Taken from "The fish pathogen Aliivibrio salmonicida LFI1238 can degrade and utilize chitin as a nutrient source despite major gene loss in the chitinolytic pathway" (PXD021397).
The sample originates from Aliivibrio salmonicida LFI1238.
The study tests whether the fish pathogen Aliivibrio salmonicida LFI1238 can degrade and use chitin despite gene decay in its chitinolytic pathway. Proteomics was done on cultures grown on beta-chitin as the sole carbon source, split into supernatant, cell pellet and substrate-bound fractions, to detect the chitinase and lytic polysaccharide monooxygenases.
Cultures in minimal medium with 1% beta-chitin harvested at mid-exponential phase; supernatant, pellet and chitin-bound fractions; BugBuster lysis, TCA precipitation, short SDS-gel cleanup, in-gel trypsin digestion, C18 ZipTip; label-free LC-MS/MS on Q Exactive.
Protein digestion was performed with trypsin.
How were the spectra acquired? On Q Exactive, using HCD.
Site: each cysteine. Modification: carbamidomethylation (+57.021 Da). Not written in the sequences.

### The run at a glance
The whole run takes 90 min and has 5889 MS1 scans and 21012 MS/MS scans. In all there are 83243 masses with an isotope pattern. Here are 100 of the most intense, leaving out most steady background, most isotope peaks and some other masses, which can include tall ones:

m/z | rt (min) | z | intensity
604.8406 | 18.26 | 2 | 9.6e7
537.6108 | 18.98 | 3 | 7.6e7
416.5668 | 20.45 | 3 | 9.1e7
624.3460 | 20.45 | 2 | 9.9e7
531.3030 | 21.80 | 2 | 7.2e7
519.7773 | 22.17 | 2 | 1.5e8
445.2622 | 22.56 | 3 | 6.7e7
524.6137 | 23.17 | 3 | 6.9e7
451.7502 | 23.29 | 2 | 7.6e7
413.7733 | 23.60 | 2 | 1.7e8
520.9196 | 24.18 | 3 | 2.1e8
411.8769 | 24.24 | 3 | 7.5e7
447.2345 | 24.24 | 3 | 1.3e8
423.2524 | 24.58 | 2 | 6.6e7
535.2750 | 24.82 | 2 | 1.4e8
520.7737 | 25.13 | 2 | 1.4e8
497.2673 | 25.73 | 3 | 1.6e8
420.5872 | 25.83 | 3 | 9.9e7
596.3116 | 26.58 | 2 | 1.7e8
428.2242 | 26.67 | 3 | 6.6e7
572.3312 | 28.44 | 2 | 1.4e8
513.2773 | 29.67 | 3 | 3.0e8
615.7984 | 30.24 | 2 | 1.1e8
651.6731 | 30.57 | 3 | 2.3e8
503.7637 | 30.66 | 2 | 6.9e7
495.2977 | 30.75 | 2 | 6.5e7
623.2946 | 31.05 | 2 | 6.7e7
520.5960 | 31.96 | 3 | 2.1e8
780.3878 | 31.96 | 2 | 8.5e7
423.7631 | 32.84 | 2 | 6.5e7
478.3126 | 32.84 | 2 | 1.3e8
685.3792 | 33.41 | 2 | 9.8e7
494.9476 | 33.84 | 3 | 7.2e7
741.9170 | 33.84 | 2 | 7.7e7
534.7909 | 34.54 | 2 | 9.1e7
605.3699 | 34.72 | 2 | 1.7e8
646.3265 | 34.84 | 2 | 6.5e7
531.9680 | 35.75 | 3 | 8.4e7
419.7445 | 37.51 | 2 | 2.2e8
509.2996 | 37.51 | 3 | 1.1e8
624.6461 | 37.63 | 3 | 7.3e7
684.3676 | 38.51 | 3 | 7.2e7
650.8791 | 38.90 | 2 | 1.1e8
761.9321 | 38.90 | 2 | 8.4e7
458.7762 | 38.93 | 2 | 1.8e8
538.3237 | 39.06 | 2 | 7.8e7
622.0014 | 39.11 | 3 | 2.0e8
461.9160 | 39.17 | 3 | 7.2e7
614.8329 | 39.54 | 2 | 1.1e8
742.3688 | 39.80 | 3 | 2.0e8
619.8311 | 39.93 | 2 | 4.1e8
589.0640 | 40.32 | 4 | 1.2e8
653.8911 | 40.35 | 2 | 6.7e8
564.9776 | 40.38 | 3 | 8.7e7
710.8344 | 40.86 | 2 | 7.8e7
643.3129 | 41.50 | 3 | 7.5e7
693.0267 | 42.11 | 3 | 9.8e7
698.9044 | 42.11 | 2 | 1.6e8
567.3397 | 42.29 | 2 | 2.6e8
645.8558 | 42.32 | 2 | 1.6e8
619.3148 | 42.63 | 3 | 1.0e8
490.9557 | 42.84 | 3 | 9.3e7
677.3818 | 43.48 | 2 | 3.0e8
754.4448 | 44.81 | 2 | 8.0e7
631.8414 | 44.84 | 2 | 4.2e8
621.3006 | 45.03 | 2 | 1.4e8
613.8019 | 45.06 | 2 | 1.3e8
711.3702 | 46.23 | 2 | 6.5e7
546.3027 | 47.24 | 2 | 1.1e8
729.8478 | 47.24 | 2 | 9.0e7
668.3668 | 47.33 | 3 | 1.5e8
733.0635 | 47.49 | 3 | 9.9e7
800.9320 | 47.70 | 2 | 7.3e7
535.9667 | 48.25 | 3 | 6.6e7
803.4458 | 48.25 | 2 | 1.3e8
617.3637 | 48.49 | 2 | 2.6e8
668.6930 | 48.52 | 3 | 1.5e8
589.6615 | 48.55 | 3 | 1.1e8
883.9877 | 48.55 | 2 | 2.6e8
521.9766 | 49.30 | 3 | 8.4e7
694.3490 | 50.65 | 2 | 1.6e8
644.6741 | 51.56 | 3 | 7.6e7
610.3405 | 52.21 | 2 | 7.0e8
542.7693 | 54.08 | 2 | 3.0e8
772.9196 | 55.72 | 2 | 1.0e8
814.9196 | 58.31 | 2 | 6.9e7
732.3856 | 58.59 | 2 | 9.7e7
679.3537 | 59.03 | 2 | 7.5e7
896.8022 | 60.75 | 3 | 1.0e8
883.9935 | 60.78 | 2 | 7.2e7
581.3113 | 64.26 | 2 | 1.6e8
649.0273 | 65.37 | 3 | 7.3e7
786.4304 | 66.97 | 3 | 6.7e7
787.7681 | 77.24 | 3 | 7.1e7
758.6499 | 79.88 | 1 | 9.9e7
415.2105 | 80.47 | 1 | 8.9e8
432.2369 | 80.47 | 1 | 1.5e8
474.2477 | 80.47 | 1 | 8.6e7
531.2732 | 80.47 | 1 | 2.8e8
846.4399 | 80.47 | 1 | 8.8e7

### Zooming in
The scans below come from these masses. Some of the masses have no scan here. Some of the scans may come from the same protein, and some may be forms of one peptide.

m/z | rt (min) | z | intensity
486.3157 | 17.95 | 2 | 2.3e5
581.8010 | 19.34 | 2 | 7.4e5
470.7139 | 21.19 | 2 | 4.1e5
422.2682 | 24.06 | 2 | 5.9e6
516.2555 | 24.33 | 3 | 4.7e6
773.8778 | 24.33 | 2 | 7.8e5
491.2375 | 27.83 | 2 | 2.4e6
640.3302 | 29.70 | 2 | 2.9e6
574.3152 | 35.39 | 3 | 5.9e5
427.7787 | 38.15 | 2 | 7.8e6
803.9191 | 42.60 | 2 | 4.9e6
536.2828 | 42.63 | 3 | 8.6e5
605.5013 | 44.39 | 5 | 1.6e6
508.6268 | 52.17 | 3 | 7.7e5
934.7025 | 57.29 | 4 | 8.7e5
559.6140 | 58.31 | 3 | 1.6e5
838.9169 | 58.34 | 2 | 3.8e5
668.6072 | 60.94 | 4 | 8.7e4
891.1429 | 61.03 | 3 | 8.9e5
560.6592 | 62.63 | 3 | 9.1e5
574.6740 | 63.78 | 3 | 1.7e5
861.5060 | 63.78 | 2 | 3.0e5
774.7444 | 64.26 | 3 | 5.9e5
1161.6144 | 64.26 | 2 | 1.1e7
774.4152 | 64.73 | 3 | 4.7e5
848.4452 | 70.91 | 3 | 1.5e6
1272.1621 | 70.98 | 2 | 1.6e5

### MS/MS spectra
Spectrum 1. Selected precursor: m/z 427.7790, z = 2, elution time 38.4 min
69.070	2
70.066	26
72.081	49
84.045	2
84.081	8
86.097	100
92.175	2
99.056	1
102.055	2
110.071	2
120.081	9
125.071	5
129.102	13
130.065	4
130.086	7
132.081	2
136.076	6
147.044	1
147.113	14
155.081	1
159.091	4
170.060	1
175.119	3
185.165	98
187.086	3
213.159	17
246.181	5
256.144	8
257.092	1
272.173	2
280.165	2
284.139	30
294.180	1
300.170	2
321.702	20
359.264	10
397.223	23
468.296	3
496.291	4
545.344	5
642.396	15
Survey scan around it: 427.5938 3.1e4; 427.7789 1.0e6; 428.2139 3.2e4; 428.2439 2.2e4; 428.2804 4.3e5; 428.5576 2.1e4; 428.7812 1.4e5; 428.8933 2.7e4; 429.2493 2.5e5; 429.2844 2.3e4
Labelled peaks:
ion	m/z
y1	147.113
y2	246.181
y3	359.264
y4	545.344
y5	642.396
y5++	321.702
b2	213.159
b4	496.291
y1-H2O	129.102
y1-NH3	130.086
a2	185.165
a4	468.296
int PW-CO	256.144
int PW	284.139
int WL	300.170
int IPW	397.223
imm. P	70.066
imm. V	72.081
imm. K-NH3	84.081
imm. L/I	86.097
imm. W	159.091
Peptide: VIPWLVK
Confidence in the match: almost certain
Other candidates: nothing close

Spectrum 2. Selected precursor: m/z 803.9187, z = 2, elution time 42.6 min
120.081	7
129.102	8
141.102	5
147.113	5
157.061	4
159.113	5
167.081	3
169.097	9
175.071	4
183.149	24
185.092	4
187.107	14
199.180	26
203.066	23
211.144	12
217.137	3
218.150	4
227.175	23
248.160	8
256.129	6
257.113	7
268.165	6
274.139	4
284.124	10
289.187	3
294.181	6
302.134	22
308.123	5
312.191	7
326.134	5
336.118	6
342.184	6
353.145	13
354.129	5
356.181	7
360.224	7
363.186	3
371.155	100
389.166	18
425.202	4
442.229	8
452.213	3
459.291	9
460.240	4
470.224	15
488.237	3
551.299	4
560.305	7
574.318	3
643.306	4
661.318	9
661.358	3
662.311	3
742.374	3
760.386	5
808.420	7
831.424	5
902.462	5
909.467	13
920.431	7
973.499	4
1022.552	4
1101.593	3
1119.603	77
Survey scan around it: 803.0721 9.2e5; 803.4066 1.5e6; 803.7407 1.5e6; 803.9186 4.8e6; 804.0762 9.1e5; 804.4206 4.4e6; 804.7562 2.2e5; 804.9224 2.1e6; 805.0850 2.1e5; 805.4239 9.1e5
Labelled peaks:
ion	m/z
y1	147.113
y2	218.150
y3	289.187
y4	360.224
y5	459.291
y6	574.318
y8	808.420
y9	909.467
y10	1022.552
y11	1119.603
y11++	560.305
b2	203.066
b3	302.134
b4	389.166
b5	488.237
y1-H2O	129.102
y11-H2O	1101.593
y11-H2O++	551.299
b3-H2O	284.124
b4-H2O	371.155
b5-H2O	470.224
a2	175.071
a3	274.139
a5	460.240
int VS-CO	159.113
int VS-H2O	169.097
int PL-CO	183.149
int VS	187.107
int PL	211.144
int PLT-H2O	294.181
int PLT	312.191
int PLTFSD	661.318
imm. F	120.081
Peptide: SDVSVPLTFSDVAAAK
Confidence in the match: almost certain
Other candidates: nothing close

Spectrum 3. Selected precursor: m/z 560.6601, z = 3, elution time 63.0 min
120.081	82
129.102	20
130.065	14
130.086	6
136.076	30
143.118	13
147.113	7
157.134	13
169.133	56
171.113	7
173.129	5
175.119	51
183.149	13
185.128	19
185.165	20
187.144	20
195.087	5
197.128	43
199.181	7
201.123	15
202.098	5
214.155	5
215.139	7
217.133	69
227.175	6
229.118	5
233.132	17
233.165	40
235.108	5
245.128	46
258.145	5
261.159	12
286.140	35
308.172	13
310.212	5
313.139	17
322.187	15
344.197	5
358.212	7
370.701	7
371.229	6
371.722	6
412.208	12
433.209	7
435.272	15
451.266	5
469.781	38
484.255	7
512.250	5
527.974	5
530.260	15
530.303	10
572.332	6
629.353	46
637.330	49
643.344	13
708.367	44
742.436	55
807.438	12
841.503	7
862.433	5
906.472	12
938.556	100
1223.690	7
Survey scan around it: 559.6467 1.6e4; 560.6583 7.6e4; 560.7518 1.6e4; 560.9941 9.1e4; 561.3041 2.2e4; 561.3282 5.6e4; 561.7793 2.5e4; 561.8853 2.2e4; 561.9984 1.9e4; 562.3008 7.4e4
Labelled peaks:
ion	m/z
y1	175.119
y2	322.187
y3	435.272
y4	572.332
y5	629.353
y6	742.436
y6++	371.722
y7	841.503
y8	938.556
y8++	469.781
y11	1223.690
b2	197.128
b3	344.197
a2	169.133
int LG-CO	143.118
int LG	171.113
int GH	195.087
int DI-CO	201.123
int PF-CO	217.133
int DI	229.118
int FL-CO	233.165
int PF	245.128
int FL	261.159
int LGD	286.140
int LGH	308.172
int IPV	310.212
int PFL	358.212
int FLGD	433.209
int PFLGD	530.260
int PFLGDI	643.344
imm. F	120.081
Peptide: VPFLGDIPVLGHLFR
Confidence in the match: almost certain
Other candidates: nothing close

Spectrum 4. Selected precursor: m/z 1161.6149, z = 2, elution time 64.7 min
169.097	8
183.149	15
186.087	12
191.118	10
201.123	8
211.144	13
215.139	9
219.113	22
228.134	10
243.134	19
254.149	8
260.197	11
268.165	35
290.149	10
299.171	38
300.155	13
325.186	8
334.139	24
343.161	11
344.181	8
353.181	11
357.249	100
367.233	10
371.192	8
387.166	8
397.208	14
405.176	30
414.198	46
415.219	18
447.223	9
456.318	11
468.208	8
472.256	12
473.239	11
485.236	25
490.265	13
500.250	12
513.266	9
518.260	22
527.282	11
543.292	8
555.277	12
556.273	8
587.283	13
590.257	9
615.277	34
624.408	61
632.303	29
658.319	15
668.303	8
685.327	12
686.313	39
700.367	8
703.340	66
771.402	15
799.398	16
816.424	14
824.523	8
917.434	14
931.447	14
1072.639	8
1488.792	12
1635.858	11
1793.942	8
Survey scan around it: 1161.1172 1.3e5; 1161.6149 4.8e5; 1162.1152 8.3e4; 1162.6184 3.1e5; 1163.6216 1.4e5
Labelled peaks:
ion	m/z
y2	260.197
y3	357.249
y4	456.318
y6	624.408
y8	824.523
y10	1072.639
y14	1488.792
y15	1635.858
y17	1793.942
b4	415.219
b3-H2O	268.165
b4-H2O	397.208
int TIE	344.181
Peptide: ATIELSAFSDDVTFSLPAVPLK with an M+1 precursor
Confidence in the match: highly likely
Other candidates: nothing close

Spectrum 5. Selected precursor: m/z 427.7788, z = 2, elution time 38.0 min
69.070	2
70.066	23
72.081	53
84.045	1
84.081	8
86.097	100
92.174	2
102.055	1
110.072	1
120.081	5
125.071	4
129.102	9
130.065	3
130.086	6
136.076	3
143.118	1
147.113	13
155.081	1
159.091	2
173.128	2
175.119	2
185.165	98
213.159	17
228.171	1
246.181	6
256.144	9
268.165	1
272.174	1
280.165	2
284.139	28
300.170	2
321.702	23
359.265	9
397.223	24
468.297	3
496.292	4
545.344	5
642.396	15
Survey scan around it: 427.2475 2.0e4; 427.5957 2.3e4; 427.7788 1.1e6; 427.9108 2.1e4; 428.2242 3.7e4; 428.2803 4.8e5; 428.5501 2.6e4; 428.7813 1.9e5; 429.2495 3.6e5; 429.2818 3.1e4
Same precursor as scan 1 and at about the same time. The peaks in common include scan 1's b2, b4, y1, y2, y3, y4, y5 and y5++.
Labelled peaks:
ion	m/z
y1	147.113
y2	246.181
y3	359.265
y4	545.344
y5	642.396
y5++	321.702
b2	213.159
b4	496.292
y1-H2O	129.102
y1-NH3	130.086
y2-H2O	228.171
a2	185.165
a4	468.297
int PW-CO	256.144
int WL-CO	272.174
int PW	284.139
int WL	300.170
int IPW	397.223
imm. P	70.066
imm. V	72.081
imm. K-NH3	84.081
imm. L/I	86.097
imm. W	159.091
Peptide: VIPWLVK
Confidence in the match: almost certain
Other candidates: nothing close

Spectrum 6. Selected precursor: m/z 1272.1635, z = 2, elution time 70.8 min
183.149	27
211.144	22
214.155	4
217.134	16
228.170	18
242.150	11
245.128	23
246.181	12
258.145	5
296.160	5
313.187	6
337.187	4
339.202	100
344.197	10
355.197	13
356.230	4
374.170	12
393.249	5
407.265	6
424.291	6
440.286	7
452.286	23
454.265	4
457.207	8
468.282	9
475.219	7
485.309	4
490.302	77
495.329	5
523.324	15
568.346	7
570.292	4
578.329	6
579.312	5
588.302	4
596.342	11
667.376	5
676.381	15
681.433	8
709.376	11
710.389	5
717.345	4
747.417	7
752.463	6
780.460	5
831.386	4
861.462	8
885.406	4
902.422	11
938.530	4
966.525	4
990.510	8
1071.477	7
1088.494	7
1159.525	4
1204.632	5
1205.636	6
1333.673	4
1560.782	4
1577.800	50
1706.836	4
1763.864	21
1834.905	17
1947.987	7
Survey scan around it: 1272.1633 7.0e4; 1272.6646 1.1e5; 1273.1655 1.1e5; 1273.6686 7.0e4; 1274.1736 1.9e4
Labelled peaks:
ion	m/z
y2	246.181
y3	393.249
y4	490.302
y5	676.381
y6	747.417
y7	861.462
y8	990.510
y10	1204.632
y11	1333.673
y13	1577.800
y14	1706.836
y15	1763.864
y16	1834.905
y17	1947.987
b3	258.145
b4	355.197
b5	468.282
b6	596.342
b8	780.460
b10	966.525
y2-H2O	228.170
y13-NH3	1560.782
b4-H2O	337.187
b6-H2O	578.329
b6-NH3	579.312
a5	440.286
a6	568.346
a8	752.463
a10	938.530
int LP-CO	183.149
int LP	211.144
int LQ-CO	214.155
int PF-CO	217.134
int LQ	242.150
int PF	245.128
int QLA	313.187
int PLQ	339.202
int PFV	344.197
int EPF	374.170
int LPLQ	452.286
int PFET	475.219
int PLQLA	523.324
int PFETI	588.302
int PFETIE	717.345
y10 13C	1205.636
Peptide: SGLPLQLAGEPFETIENAWPFVK
Confidence in the match: almost certain
Other candidates: nothing close

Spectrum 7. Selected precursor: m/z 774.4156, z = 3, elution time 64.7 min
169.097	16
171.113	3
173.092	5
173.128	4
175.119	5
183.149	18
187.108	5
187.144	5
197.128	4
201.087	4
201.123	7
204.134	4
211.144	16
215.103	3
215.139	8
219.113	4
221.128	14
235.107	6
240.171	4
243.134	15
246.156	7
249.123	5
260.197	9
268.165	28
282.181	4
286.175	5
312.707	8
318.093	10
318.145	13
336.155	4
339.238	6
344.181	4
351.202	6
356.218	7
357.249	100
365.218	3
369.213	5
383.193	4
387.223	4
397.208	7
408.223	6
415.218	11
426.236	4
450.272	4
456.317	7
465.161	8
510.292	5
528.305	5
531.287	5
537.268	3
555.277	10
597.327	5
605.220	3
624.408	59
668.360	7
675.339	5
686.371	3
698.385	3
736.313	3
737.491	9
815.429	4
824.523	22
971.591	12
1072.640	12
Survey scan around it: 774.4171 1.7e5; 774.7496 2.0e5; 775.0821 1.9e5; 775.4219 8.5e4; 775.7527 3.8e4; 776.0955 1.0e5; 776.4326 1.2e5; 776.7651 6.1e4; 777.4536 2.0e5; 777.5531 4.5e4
Labelled peaks:
ion	m/z
y2	260.197
y3	357.249
y4	456.317
y6	624.408
y6++	312.707
y7	737.491
y8	824.523
y9	971.591
y10	1072.640
b2	173.092
b3	286.175
b4	415.218
b5	528.305
b7	686.371
y3-H2O	339.238
b3-H2O	268.165
b4-H2O	397.208
b5-H2O	510.292
b6-H2O	597.327
b7-H2O	668.360
b8-H2O	815.429
a4	387.223
int PA	169.097
int AV	171.113
int LS-CO	173.128
int LP-CO	183.149
int DV-CO	187.108
int TI-CO	187.144
int VP	197.128
int LS	201.123
int LP	211.144
int DV	215.103
int TI	215.139
int AF	219.113
int TF-CO	221.128
int FS	235.107
int IE	243.134
int TF	249.123
int LPA	282.181
int SDD	318.093
int TFS-H2O	318.145
int TFS	336.155
int TIE	344.181
int IEL	356.218
int PAVP	365.218
int SLPA	369.213
int FSDD	465.161
Peptide: ATIELSAFSDDVTFSLPAVPLK
Confidence in the match: almost certain
Other candidates: nothing close

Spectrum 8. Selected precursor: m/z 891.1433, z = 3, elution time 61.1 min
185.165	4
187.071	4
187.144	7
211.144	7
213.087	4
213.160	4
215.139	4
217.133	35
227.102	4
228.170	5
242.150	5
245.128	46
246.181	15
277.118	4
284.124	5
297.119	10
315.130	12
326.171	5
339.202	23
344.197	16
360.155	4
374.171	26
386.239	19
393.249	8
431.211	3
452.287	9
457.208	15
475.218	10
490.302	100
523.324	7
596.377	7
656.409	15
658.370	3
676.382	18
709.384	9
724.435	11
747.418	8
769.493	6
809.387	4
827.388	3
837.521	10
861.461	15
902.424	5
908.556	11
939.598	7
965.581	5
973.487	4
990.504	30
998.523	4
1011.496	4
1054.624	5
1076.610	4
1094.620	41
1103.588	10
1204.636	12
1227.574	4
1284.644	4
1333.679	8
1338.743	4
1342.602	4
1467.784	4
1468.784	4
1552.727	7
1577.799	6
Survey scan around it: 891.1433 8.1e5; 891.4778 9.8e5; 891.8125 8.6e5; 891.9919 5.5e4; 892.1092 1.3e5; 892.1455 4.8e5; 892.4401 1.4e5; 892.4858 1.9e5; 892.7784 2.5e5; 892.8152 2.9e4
Against scan 6, this peptide measures about 128.10 Da heavier. Recurring here: that scan's y4, y5, y6, y7, y8, y10, y11 and y13. Moved by the same mass: that scan's b3 to 386.239 (b4 here), b5 to 596.377 (b6 here), b6 to 724.435 (b7 here), b8 to 908.556 (b9 here), b10 to 1094.620 (b11 here).
Labelled peaks:
ion	m/z
y2	246.181
y3	393.249
y4	490.302
y5	676.382
y6	747.418
y7	861.461
y8	990.504
y9	1103.588
y10	1204.636
y11	1333.679
y13	1577.799
b4	386.239
b5++	242.150
b6	596.377
b7	724.435
b8	837.521
b9	908.556
b10	965.581
b11	1094.620
b13	1338.743
b14	1467.784
b19++	998.523
y2-H2O	228.170
b11-H2O	1076.610
int GE	187.071
int TI-CO	187.144
int LP	211.144
int TI	215.139
int PF-CO	217.133
int EP	227.102
int PF	245.128
int FE	277.118
int GEP	284.124
int ENA-H2O	297.119
int ENA	315.130
int PLQ	339.202
int PFV	344.197
int EPF	374.171
int WPF	431.211
int LPLQ	452.287
int PFET	475.218
int PLQLA	523.324
b14 13C	1468.784
Peptide: KSGLPLQLAGEPFETIENAWPFVK
Confidence in the match: almost certain
Other candidates: nothing close

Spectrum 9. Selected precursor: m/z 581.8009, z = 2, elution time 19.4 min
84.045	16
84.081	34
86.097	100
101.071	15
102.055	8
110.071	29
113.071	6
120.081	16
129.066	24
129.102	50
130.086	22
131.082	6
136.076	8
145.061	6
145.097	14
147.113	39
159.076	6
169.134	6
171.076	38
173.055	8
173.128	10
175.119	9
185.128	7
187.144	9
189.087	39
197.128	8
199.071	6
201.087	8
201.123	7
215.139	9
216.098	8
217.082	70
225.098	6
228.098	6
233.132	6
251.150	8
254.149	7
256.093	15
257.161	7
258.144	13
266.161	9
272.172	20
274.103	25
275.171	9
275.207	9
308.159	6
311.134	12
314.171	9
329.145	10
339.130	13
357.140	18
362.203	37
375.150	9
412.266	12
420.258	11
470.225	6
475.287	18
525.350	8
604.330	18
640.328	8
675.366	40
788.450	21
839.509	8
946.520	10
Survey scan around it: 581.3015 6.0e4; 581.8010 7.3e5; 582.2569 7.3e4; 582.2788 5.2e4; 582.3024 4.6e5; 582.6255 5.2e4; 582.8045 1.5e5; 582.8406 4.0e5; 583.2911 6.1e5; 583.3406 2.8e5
Labelled peaks:
ion	m/z
y1	147.113
y2	275.171
y3	362.203
y4	475.287
y5	604.330
y6	675.366
y7	788.450
y9	946.520
b2	217.082
b3	274.103
b4	375.150
y1-H2O	129.102
y1-NH3	130.086
y2-H2O	257.161
y2-NH3	258.144
b2-H2O	199.071
b3-H2O	256.093
b4-H2O	357.140
b5-H2O	470.225
a2	189.087
int GT-CO	131.082
int DG-CO	145.061
int GT	159.076
int DG	173.055
int IS-CO	173.128
int LA	185.128
int TL-CO	187.144
int TL-H2O	197.128
int AE	201.087
int IS	201.123
int TL	215.139
int SQ	216.098
int LAE	314.171
imm. E-H2O	84.045
imm. K-NH3	84.081
imm. L/I	86.097
imm. Q	101.071
imm. E	102.055
Peptide: TDGTLAEISQK
Confidence in the match: almost certain
Other candidates: nothing close

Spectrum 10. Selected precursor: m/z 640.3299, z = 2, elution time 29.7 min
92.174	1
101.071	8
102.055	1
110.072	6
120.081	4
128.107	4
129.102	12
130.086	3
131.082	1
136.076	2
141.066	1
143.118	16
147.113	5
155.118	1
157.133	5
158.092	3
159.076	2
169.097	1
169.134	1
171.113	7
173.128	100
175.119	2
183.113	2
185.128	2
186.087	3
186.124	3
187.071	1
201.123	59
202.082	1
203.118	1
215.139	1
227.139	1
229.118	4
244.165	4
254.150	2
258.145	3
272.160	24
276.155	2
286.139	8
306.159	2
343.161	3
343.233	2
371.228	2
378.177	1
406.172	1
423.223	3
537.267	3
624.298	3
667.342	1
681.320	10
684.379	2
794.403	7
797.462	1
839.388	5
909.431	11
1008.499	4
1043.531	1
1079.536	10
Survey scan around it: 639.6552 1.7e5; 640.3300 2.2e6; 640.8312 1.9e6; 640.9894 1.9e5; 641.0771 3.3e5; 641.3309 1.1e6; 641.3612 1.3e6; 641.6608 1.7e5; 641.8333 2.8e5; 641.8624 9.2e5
Labelled peaks:
ion	m/z
y1	147.113
y2	276.155
y3	423.223
y4	537.267
y5	624.298
y6	681.320
y7	794.403
y8	909.431
y9	1008.499
y10	1079.536
b2	201.123
b3	272.160
b4	371.228
y1-H2O	129.102
y1-NH3	130.086
y2-H2O	258.145
b2-H2O	183.113
b3-H2O	254.150
a2	173.128
a3	244.165
a4	343.233
int VA-CO	143.118
int VA	171.113
int SN	202.082
int DL	229.118
int AVD	286.139
int GSNF	406.172
imm. E	102.055
imm. F	120.081
Peptide: TVAVDLGSNFEK
Confidence in the match: almost certain
Other candidates: nothing close

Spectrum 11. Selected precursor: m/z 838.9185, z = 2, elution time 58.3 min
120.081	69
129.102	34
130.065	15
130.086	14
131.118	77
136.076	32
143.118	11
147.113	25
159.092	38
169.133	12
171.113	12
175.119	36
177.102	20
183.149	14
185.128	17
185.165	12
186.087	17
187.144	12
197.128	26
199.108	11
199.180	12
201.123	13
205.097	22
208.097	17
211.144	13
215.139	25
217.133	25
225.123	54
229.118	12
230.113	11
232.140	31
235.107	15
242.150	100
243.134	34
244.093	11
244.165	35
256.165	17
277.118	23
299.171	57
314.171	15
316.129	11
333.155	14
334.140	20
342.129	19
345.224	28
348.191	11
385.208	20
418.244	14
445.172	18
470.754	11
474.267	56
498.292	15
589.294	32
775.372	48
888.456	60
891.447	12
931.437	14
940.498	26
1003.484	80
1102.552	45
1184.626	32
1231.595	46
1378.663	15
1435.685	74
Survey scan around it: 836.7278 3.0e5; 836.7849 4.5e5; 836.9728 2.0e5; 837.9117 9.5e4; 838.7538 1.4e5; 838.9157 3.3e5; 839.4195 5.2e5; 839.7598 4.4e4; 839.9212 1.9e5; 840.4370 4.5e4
Labelled peaks:
ion	m/z
y1	175.119
y2	232.140
y3	345.224
y4	474.267
y5	589.294
y6	775.372
y7	888.456
y8	1003.484
y9	1102.552
y10	1231.595
y11	1378.663
y12	1435.685
b2	242.150
b3	299.171
b2-NH3	225.123
int IG-CO	143.118
int IG	171.113
int GF-CO	177.102
int QG	186.087
int EV-CO	201.123
int GF	205.097
int EI-CO	215.139
int EV	229.118
int EI	243.134
int FE	277.118
int GFE-H2O	316.129
int QGF	333.155
int GFE	334.140
imm. F	120.081
imm. W	159.092
Peptide: LQGFEVDLWDEIGR
Confidence in the match: almost certain
Other candidates: nothing close

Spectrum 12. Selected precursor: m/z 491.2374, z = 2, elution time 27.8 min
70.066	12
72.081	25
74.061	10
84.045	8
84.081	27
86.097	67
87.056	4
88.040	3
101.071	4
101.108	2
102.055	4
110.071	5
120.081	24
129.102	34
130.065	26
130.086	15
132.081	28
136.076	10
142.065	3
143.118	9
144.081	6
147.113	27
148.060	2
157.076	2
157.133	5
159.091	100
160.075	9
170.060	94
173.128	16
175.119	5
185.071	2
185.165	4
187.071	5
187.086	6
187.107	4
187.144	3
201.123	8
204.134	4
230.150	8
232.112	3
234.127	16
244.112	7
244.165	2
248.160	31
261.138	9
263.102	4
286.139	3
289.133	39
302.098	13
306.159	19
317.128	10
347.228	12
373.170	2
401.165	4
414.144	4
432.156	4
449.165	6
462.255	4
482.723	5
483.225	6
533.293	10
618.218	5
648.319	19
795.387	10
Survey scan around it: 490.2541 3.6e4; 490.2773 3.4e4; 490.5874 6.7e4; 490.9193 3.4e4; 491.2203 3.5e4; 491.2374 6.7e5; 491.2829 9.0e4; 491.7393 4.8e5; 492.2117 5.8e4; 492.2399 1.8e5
Labelled peaks:
ion	m/z
y1	147.113
y2	248.160
y3	347.228
y4	462.255
y5	533.293
y6	648.319
y7	795.387
y1-H2O	129.102
y1-NH3	130.086
y2-H2O	230.150
a2	306.159
precursor-NH3++	482.723
int ADV	286.139
int DAD	302.098
int DADV	401.165
int FDAD	449.165
imm. V	72.081
imm. T	74.061
imm. K-NH3	84.081
imm. D	88.040
imm. K	101.108
imm. F	120.081
imm. W	159.091
Peptide: WFDADVTK
Confidence in the match: almost certain
Other candidates: nothing close

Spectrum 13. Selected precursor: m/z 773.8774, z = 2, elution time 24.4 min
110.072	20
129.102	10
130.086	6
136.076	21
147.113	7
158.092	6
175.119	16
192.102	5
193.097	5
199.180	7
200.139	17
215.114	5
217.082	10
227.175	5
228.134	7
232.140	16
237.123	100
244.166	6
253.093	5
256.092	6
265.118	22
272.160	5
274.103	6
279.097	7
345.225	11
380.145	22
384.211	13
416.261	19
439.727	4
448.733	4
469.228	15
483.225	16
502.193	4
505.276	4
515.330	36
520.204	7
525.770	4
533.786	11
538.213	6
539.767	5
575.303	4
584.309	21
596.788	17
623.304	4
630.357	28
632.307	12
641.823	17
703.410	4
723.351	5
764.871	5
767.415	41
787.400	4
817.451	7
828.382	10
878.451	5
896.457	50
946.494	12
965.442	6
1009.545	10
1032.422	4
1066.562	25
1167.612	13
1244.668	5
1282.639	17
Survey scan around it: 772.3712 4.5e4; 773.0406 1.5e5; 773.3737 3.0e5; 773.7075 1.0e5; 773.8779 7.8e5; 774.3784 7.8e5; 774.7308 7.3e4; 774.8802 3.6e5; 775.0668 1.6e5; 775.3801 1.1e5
Labelled peaks:
ion	m/z
y1	175.119
y2	232.140
y3	345.225
y4	416.261
y5	515.330
y6	630.357
y7	767.415
y7++	384.211
y8	896.457
y8++	448.733
y9	1009.545
y9++	505.276
y10	1066.562
y10++	533.786
y11	1167.612
y11++	584.309
y12	1282.639
y12++	641.823
y13++	723.351
b2	265.118
b3	380.145
b5	538.213
b9	1032.422
y1-NH3	158.092
y2-NH3	215.114
y8-H2O	878.451
y8-H2O++	439.727
y11-H2O++	575.303
b5-H2O	520.204
a2	237.123
precursor-H2O++	764.871
int DT	217.082
int HD	253.093
int DTG-H2O	256.092
int TGI	272.160
int DTG	274.103
int YD	279.097
imm. H	110.072
imm. Y	136.076
Peptide: TYDTGIEHDVALGR
Confidence in the match: almost certain
Other candidates: nothing close
Likely co-fragmented peptide: VEVRDNDHLNAIENSGTVALR (3+, m/z 774.73): y7 703.410, y8 817.451, b7 828.382, y9 946.494, b8 965.442

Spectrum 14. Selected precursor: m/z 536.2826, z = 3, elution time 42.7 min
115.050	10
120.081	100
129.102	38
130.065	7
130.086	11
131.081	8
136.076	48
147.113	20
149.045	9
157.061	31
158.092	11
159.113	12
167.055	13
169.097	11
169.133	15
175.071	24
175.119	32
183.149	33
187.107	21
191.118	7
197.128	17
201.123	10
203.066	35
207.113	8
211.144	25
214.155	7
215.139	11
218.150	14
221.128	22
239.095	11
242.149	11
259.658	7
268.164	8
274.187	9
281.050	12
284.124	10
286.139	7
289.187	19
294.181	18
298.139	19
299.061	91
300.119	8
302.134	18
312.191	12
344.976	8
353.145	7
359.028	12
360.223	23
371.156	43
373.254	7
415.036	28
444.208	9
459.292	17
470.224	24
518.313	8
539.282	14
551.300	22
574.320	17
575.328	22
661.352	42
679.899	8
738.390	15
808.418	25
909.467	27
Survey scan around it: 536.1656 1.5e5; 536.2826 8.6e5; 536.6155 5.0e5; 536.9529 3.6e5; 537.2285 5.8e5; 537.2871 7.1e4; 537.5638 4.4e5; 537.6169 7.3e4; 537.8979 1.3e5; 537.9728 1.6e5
Same neutral mass as scan 2, at another charge and at about the same time. Shared peaks include scan 2's y1, y2, y3, y4, y5, y6, y8 and y9.
Labelled peaks:
ion	m/z
y1	147.113
y2	218.150
y3	289.187
y4	360.223
y5	459.292
y6	574.320
y7	661.352
y8	808.418
y9	909.467
b2	203.066
b3	302.134
y1-H2O	129.102
y1-NH3	130.086
y2-NH3	201.123
y11-H2O++	551.300
b3-H2O	284.124
b4-H2O	371.156
b5-H2O	470.224
a2	175.071
int VS-CO	159.113
int VS-H2O	169.097
int VP-CO	169.133
int PL-CO	183.149
int VS	187.107
int VP	197.128
int PL	211.144
int LT	215.139
int VAA	242.149
int DVA	286.139
int PLT-H2O	294.181
int PLT	312.191
imm. F	120.081
Peptide: SDVSVPLTFSDVAAAK
Confidence in the match: almost certain
Other candidates: nothing close

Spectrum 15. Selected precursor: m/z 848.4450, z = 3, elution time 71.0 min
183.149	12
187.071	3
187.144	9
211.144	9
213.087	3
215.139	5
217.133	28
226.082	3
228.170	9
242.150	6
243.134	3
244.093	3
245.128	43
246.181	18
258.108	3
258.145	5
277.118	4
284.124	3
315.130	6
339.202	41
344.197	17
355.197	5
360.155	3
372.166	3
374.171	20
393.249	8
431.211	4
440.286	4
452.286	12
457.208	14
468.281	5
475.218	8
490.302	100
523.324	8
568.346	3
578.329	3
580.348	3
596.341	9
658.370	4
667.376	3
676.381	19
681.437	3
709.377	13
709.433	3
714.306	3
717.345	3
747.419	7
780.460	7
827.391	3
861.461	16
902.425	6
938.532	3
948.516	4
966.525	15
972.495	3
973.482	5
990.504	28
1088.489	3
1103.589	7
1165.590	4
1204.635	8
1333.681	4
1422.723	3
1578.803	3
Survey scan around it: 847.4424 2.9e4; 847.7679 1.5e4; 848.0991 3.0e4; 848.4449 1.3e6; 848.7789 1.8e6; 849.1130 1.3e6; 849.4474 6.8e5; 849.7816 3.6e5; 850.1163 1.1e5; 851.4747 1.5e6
Same neutral mass as scan 6, at another charge and at about the same time. Shared peaks include that scan's y3, y4, y5, y6, y7, y8, y10 and y11.
Labelled peaks:
ion	m/z
y2	246.181
y3	393.249
y4	490.302
y5	676.381
y6	747.419
y7	861.461
y8	990.504
y9	1103.589
y10	1204.635
y11	1333.681
b3	258.145
b4	355.197
b5	468.281
b6	596.341
b8	780.460
b10	966.525
y2-H2O	228.170
y8-H2O	972.495
y8-NH3	973.482
b6-H2O	578.329
b10-H2O	948.516
b14-H2O	1422.723
a5	440.286
a6	568.346
a10	938.532
int LP-CO	183.149
int GE	187.071
int TI-CO	187.144
int LP	211.144
int TI	215.139
int PF-CO	217.133
int EN-H2O	226.082
int LQ	242.150
int IE	243.134
int EN	244.093
int PF	245.128
int AGE	258.108
int FE	277.118
int GEP	284.124
int ENA	315.130
int PLQ	339.202
int PFV	344.197
int NAW	372.166
int EPF	374.171
int WPF	431.211
int LPLQ	452.286
int PFET	475.218
int PLQLA	523.324
int PLQLAG	580.348
int PFETIE	717.345
Peptide: SGLPLQLAGEPFETIENAWPFVK
Confidence in the match: almost certain
Other candidates: nothing close

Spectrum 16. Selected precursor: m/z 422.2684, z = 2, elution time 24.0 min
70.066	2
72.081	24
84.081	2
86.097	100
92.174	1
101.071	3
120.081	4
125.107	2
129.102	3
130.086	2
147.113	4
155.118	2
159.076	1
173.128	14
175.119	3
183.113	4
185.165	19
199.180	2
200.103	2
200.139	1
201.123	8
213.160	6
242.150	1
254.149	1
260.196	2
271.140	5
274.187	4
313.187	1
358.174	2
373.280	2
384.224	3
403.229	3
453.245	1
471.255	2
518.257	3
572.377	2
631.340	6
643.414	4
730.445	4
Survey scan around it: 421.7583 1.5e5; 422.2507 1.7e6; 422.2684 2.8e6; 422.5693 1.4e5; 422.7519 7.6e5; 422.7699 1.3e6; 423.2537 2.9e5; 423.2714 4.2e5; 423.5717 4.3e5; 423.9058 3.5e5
Labelled peaks:
ion	m/z
y1	147.113
y2	260.196
y3	373.280
y5	572.377
y6	643.414
y7	730.445
b2	201.123
b5	471.255
y1-H2O	129.102
y1-NH3	130.086
b2-H2O	183.113
b3-H2O	254.149
b5-H2O	453.245
a2	173.128
int SA	159.076
int AQ	200.103
int QL	242.150
int AAQ	271.140
int AQL	313.187
int SAAQ	358.174
int AAQL	384.224
imm. K-NH3	84.081
imm. L/I	86.097
imm. Q	101.071
Peptide: LSAAQLIK
Confidence in the match: almost certain
Other candidates: nothing close

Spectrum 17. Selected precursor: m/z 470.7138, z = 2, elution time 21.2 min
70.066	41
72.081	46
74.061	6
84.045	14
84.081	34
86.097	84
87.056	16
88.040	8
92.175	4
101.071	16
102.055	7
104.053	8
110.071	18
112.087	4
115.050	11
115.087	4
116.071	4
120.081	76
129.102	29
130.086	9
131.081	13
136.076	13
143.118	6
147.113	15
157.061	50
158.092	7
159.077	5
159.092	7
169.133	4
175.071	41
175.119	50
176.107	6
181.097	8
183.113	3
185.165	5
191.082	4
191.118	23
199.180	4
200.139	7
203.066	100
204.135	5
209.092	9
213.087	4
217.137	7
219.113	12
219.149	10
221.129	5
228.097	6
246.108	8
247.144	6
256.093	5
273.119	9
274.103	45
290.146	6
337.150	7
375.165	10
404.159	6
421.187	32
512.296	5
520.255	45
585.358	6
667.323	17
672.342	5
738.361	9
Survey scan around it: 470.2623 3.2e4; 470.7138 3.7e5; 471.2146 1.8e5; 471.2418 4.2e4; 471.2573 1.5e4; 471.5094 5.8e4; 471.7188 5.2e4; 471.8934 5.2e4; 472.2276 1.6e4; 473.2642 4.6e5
Labelled peaks:
ion	m/z
y1	175.119
y2	290.146
y3	421.187
y4	520.255
y5	667.323
y6	738.361
b2	203.066
b3	274.103
y1-NH3	158.092
y2-NH3	273.119
y3-NH3	404.159
b3-H2O	256.093
a2	175.071
a3	246.108
int AF-CO	191.118
int AF	219.113
int FV-CO	219.149
int FV	247.144
imm. V	72.081
imm. D	88.040
imm. M	104.053
imm. R-NH3	112.087
imm. F	120.081
Peptide: SDAFVMDR
Confidence in the match: almost certain
Other candidates: nothing close

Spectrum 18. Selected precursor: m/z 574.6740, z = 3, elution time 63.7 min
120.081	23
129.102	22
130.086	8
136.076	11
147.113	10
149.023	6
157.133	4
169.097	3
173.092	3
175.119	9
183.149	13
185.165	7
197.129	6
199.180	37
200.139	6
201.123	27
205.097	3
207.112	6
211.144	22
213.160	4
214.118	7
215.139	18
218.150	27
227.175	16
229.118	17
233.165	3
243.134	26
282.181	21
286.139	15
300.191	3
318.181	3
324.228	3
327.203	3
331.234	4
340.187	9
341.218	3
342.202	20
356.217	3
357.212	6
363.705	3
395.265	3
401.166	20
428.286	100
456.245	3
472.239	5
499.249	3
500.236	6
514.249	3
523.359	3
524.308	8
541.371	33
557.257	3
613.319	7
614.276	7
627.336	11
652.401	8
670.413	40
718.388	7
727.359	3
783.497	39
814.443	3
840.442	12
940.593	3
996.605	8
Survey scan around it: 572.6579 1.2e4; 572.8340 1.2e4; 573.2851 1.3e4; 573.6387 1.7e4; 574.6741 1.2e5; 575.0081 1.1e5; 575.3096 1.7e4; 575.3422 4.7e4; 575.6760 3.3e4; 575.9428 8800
Labelled peaks:
ion	m/z
y1	147.113
y2	218.150
y3	331.234
y4	428.286
y5	541.371
y6	670.413
y7	783.497
y10	996.605
b2	227.175
b3	342.202
b6	627.336
b9	840.442
y1-H2O	129.102
y1-NH3	130.086
y2-H2O	200.139
y2-NH3	201.123
y6-H2O	652.401
a2	199.180
int LP-CO	183.149
int VL-CO	185.165
int LP	211.144
int VL	213.160
int VGG	214.118
int LE-CO	215.139
int ID	229.118
int LE	243.134
int PLA	282.181
int DLG	286.139
int LPL	324.228
int GGVL	327.203
int ELP	340.187
int LEL	356.217
int LPLA	395.265
int DLGD	401.166
Peptide: IIDLGDVGGVLELPLAK
Confidence in the match: almost certain
Other candidates: nothing close

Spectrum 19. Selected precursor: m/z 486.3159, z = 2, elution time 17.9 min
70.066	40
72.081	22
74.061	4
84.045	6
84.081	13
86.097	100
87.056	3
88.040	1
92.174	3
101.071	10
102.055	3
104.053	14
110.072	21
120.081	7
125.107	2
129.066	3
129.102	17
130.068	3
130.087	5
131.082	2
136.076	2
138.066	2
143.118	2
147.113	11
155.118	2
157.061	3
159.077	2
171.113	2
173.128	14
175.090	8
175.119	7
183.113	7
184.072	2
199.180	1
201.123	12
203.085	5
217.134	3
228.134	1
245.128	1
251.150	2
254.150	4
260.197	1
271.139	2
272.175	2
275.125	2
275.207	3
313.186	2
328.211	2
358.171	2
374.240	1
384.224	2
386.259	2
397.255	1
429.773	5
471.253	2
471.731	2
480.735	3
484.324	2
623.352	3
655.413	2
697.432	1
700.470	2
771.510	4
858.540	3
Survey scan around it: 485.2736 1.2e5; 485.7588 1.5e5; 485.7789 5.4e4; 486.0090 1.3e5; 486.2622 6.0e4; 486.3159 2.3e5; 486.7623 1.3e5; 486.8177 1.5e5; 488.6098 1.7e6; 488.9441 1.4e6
Compared with scan 16, this peptide measures about 128.10 Da heavier. Shared peaks include scan 16's b2, b5 and y1. Moved by the same mass: scan 16's y5 to 700.470 (y6 here), y6 to 771.510 (y7 here), y7 to 858.540 (y8 here).
Labelled peaks:
ion	m/z
y1	147.113
y2	275.207
y6	700.470
y7	771.510
y7++	386.259
y8	858.540
y8++	429.773
b2	201.123
b5	471.253
y1-H2O	129.102
y1-NH3	130.087
b2-H2O	183.113
b3-H2O	254.150
a2	173.128
int SA-CO	131.082
int SA	159.077
int AAQ	271.139
int AQL	313.186
int SAAQ	358.171
int AAQL	384.224
imm. Q-NH3	84.045
imm. K-NH3	84.081
imm. L/I	86.097
imm. Q	101.071
Peptide: LSAAQLIKK
Confidence in the match: almost certain
Other candidates: nothing close

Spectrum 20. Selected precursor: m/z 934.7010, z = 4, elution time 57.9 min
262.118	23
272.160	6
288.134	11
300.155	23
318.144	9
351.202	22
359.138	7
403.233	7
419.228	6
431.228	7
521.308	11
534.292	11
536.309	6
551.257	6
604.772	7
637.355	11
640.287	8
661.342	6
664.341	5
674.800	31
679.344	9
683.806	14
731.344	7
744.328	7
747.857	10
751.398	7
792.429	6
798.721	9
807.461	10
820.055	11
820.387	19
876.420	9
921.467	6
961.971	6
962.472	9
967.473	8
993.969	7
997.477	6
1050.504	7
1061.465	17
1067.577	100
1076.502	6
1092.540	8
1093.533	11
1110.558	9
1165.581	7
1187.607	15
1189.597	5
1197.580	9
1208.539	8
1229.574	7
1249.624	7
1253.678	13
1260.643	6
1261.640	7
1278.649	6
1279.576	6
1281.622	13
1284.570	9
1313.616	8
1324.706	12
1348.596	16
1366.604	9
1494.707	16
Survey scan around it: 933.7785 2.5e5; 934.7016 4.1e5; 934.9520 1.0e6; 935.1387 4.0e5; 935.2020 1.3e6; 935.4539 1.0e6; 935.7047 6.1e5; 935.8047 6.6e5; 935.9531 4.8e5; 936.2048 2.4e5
Labelled peaks: none
Peptide: no confident match
Part of the spectrum fits: IGFSDHSPGYFASIASVPYGITFIEK (3+, m/z 935.14): y4 536.309, y5 637.355, b7 744.328, y7 807.461, b10 1061.465, y9 1067.577, b11 1208.539, y11 1253.678, b12 1279.576, y12 1324.706, b13 1366.604

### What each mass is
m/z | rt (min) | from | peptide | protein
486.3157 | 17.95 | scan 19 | LSAAQLIKK | Amino acid ABC transporter,substrate-binding protein (B6EP45)
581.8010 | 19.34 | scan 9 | TDGTLAEISQK | Amino acid ABC transporter,substrate-binding protein (B6EP45)
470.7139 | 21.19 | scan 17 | SDAFVMDR | Amino acid ABC transporter,substrate-binding protein (B6EP45)
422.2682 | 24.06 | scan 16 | LSAAQLIK | Amino acid ABC transporter,substrate-binding protein (B6EP45)
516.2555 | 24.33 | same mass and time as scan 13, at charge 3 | TYDTGIEHDVALGR | Amino acid ABC transporter,substrate-binding protein (B6EP45)
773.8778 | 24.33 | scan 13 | TYDTGIEHDVALGR | Amino acid ABC transporter,substrate-binding protein (B6EP45)
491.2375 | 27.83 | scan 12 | WFDADVTK | Amino acid ABC transporter,substrate-binding protein (B6EP45)
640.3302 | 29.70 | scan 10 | TVAVDLGSNFEK | Amino acid ABC transporter,substrate-binding protein (B6EP45)
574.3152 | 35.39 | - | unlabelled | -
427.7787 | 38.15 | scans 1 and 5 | VIPWLVK | Exported protein (B6ELU4)
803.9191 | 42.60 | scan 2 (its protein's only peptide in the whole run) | SDVSVPLTFSDVAAAK | erpA (rests on one peptide)
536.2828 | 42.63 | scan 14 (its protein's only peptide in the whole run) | SDVSVPLTFSDVAAAK | erpA (rests on one peptide)
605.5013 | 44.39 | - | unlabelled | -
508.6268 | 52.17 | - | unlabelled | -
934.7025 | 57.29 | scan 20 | unlabelled | -
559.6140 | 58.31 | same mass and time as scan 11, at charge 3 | LQGFEVDLWDEIGR | Amino acid ABC transporter,substrate-binding protein (B6EP45)
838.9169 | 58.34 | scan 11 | LQGFEVDLWDEIGR | Amino acid ABC transporter,substrate-binding protein (B6EP45)
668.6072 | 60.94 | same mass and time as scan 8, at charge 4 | KSGLPLQLAGEPFETIENAWPFVK | Amino acid ABC transporter,substrate-binding protein (B6EP45)
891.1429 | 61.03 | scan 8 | KSGLPLQLAGEPFETIENAWPFVK | Amino acid ABC transporter,substrate-binding protein (B6EP45)
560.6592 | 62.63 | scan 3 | VPFLGDIPVLGHLFR | mshD
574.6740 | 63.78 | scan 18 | IIDLGDVGGVLELPLAK | mshD
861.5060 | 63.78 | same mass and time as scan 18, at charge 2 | IIDLGDVGGVLELPLAK | mshD
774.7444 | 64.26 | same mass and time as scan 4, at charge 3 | ATIELSAFSDDVTFSLPAVPLK with an M+1 precursor | Exported protein (B6ELU4)
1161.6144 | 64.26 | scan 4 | ATIELSAFSDDVTFSLPAVPLK with an M+1 precursor | Exported protein (B6ELU4)
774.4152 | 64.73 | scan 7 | ATIELSAFSDDVTFSLPAVPLK | Exported protein (B6ELU4)
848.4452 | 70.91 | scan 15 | SGLPLQLAGEPFETIENAWPFVK | Amino acid ABC transporter,substrate-binding protein (B6EP45)
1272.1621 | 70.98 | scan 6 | SGLPLQLAGEPFETIENAWPFVK | Amino acid ABC transporter,substrate-binding protein (B6EP45)

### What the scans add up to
- Scans 1, 4, 5 and 7: 2 peptides of Exported protein (VSAL_I1577, B6ELU4). These scans cover residues 189-217 of its 217 residues.
- Scans 3 and 18: 2 peptides of Type IV pilus, mannose-sensitive hemagglutinin D (MSHD) (mshD, B6EM73). These scans cover residues 438-454 and 489-503 of its 546 residues.
- Scans 6, 8, 9, 10, 11, 12, 13, 15, 16, 17 and 19: 10 peptides of Amino acid ABC transporter,substrate-binding protein (VSAL_I0008, B6EP45). These scans cover residues 46-59, 133-144, 159-212 and 232-250 of its 250 residues.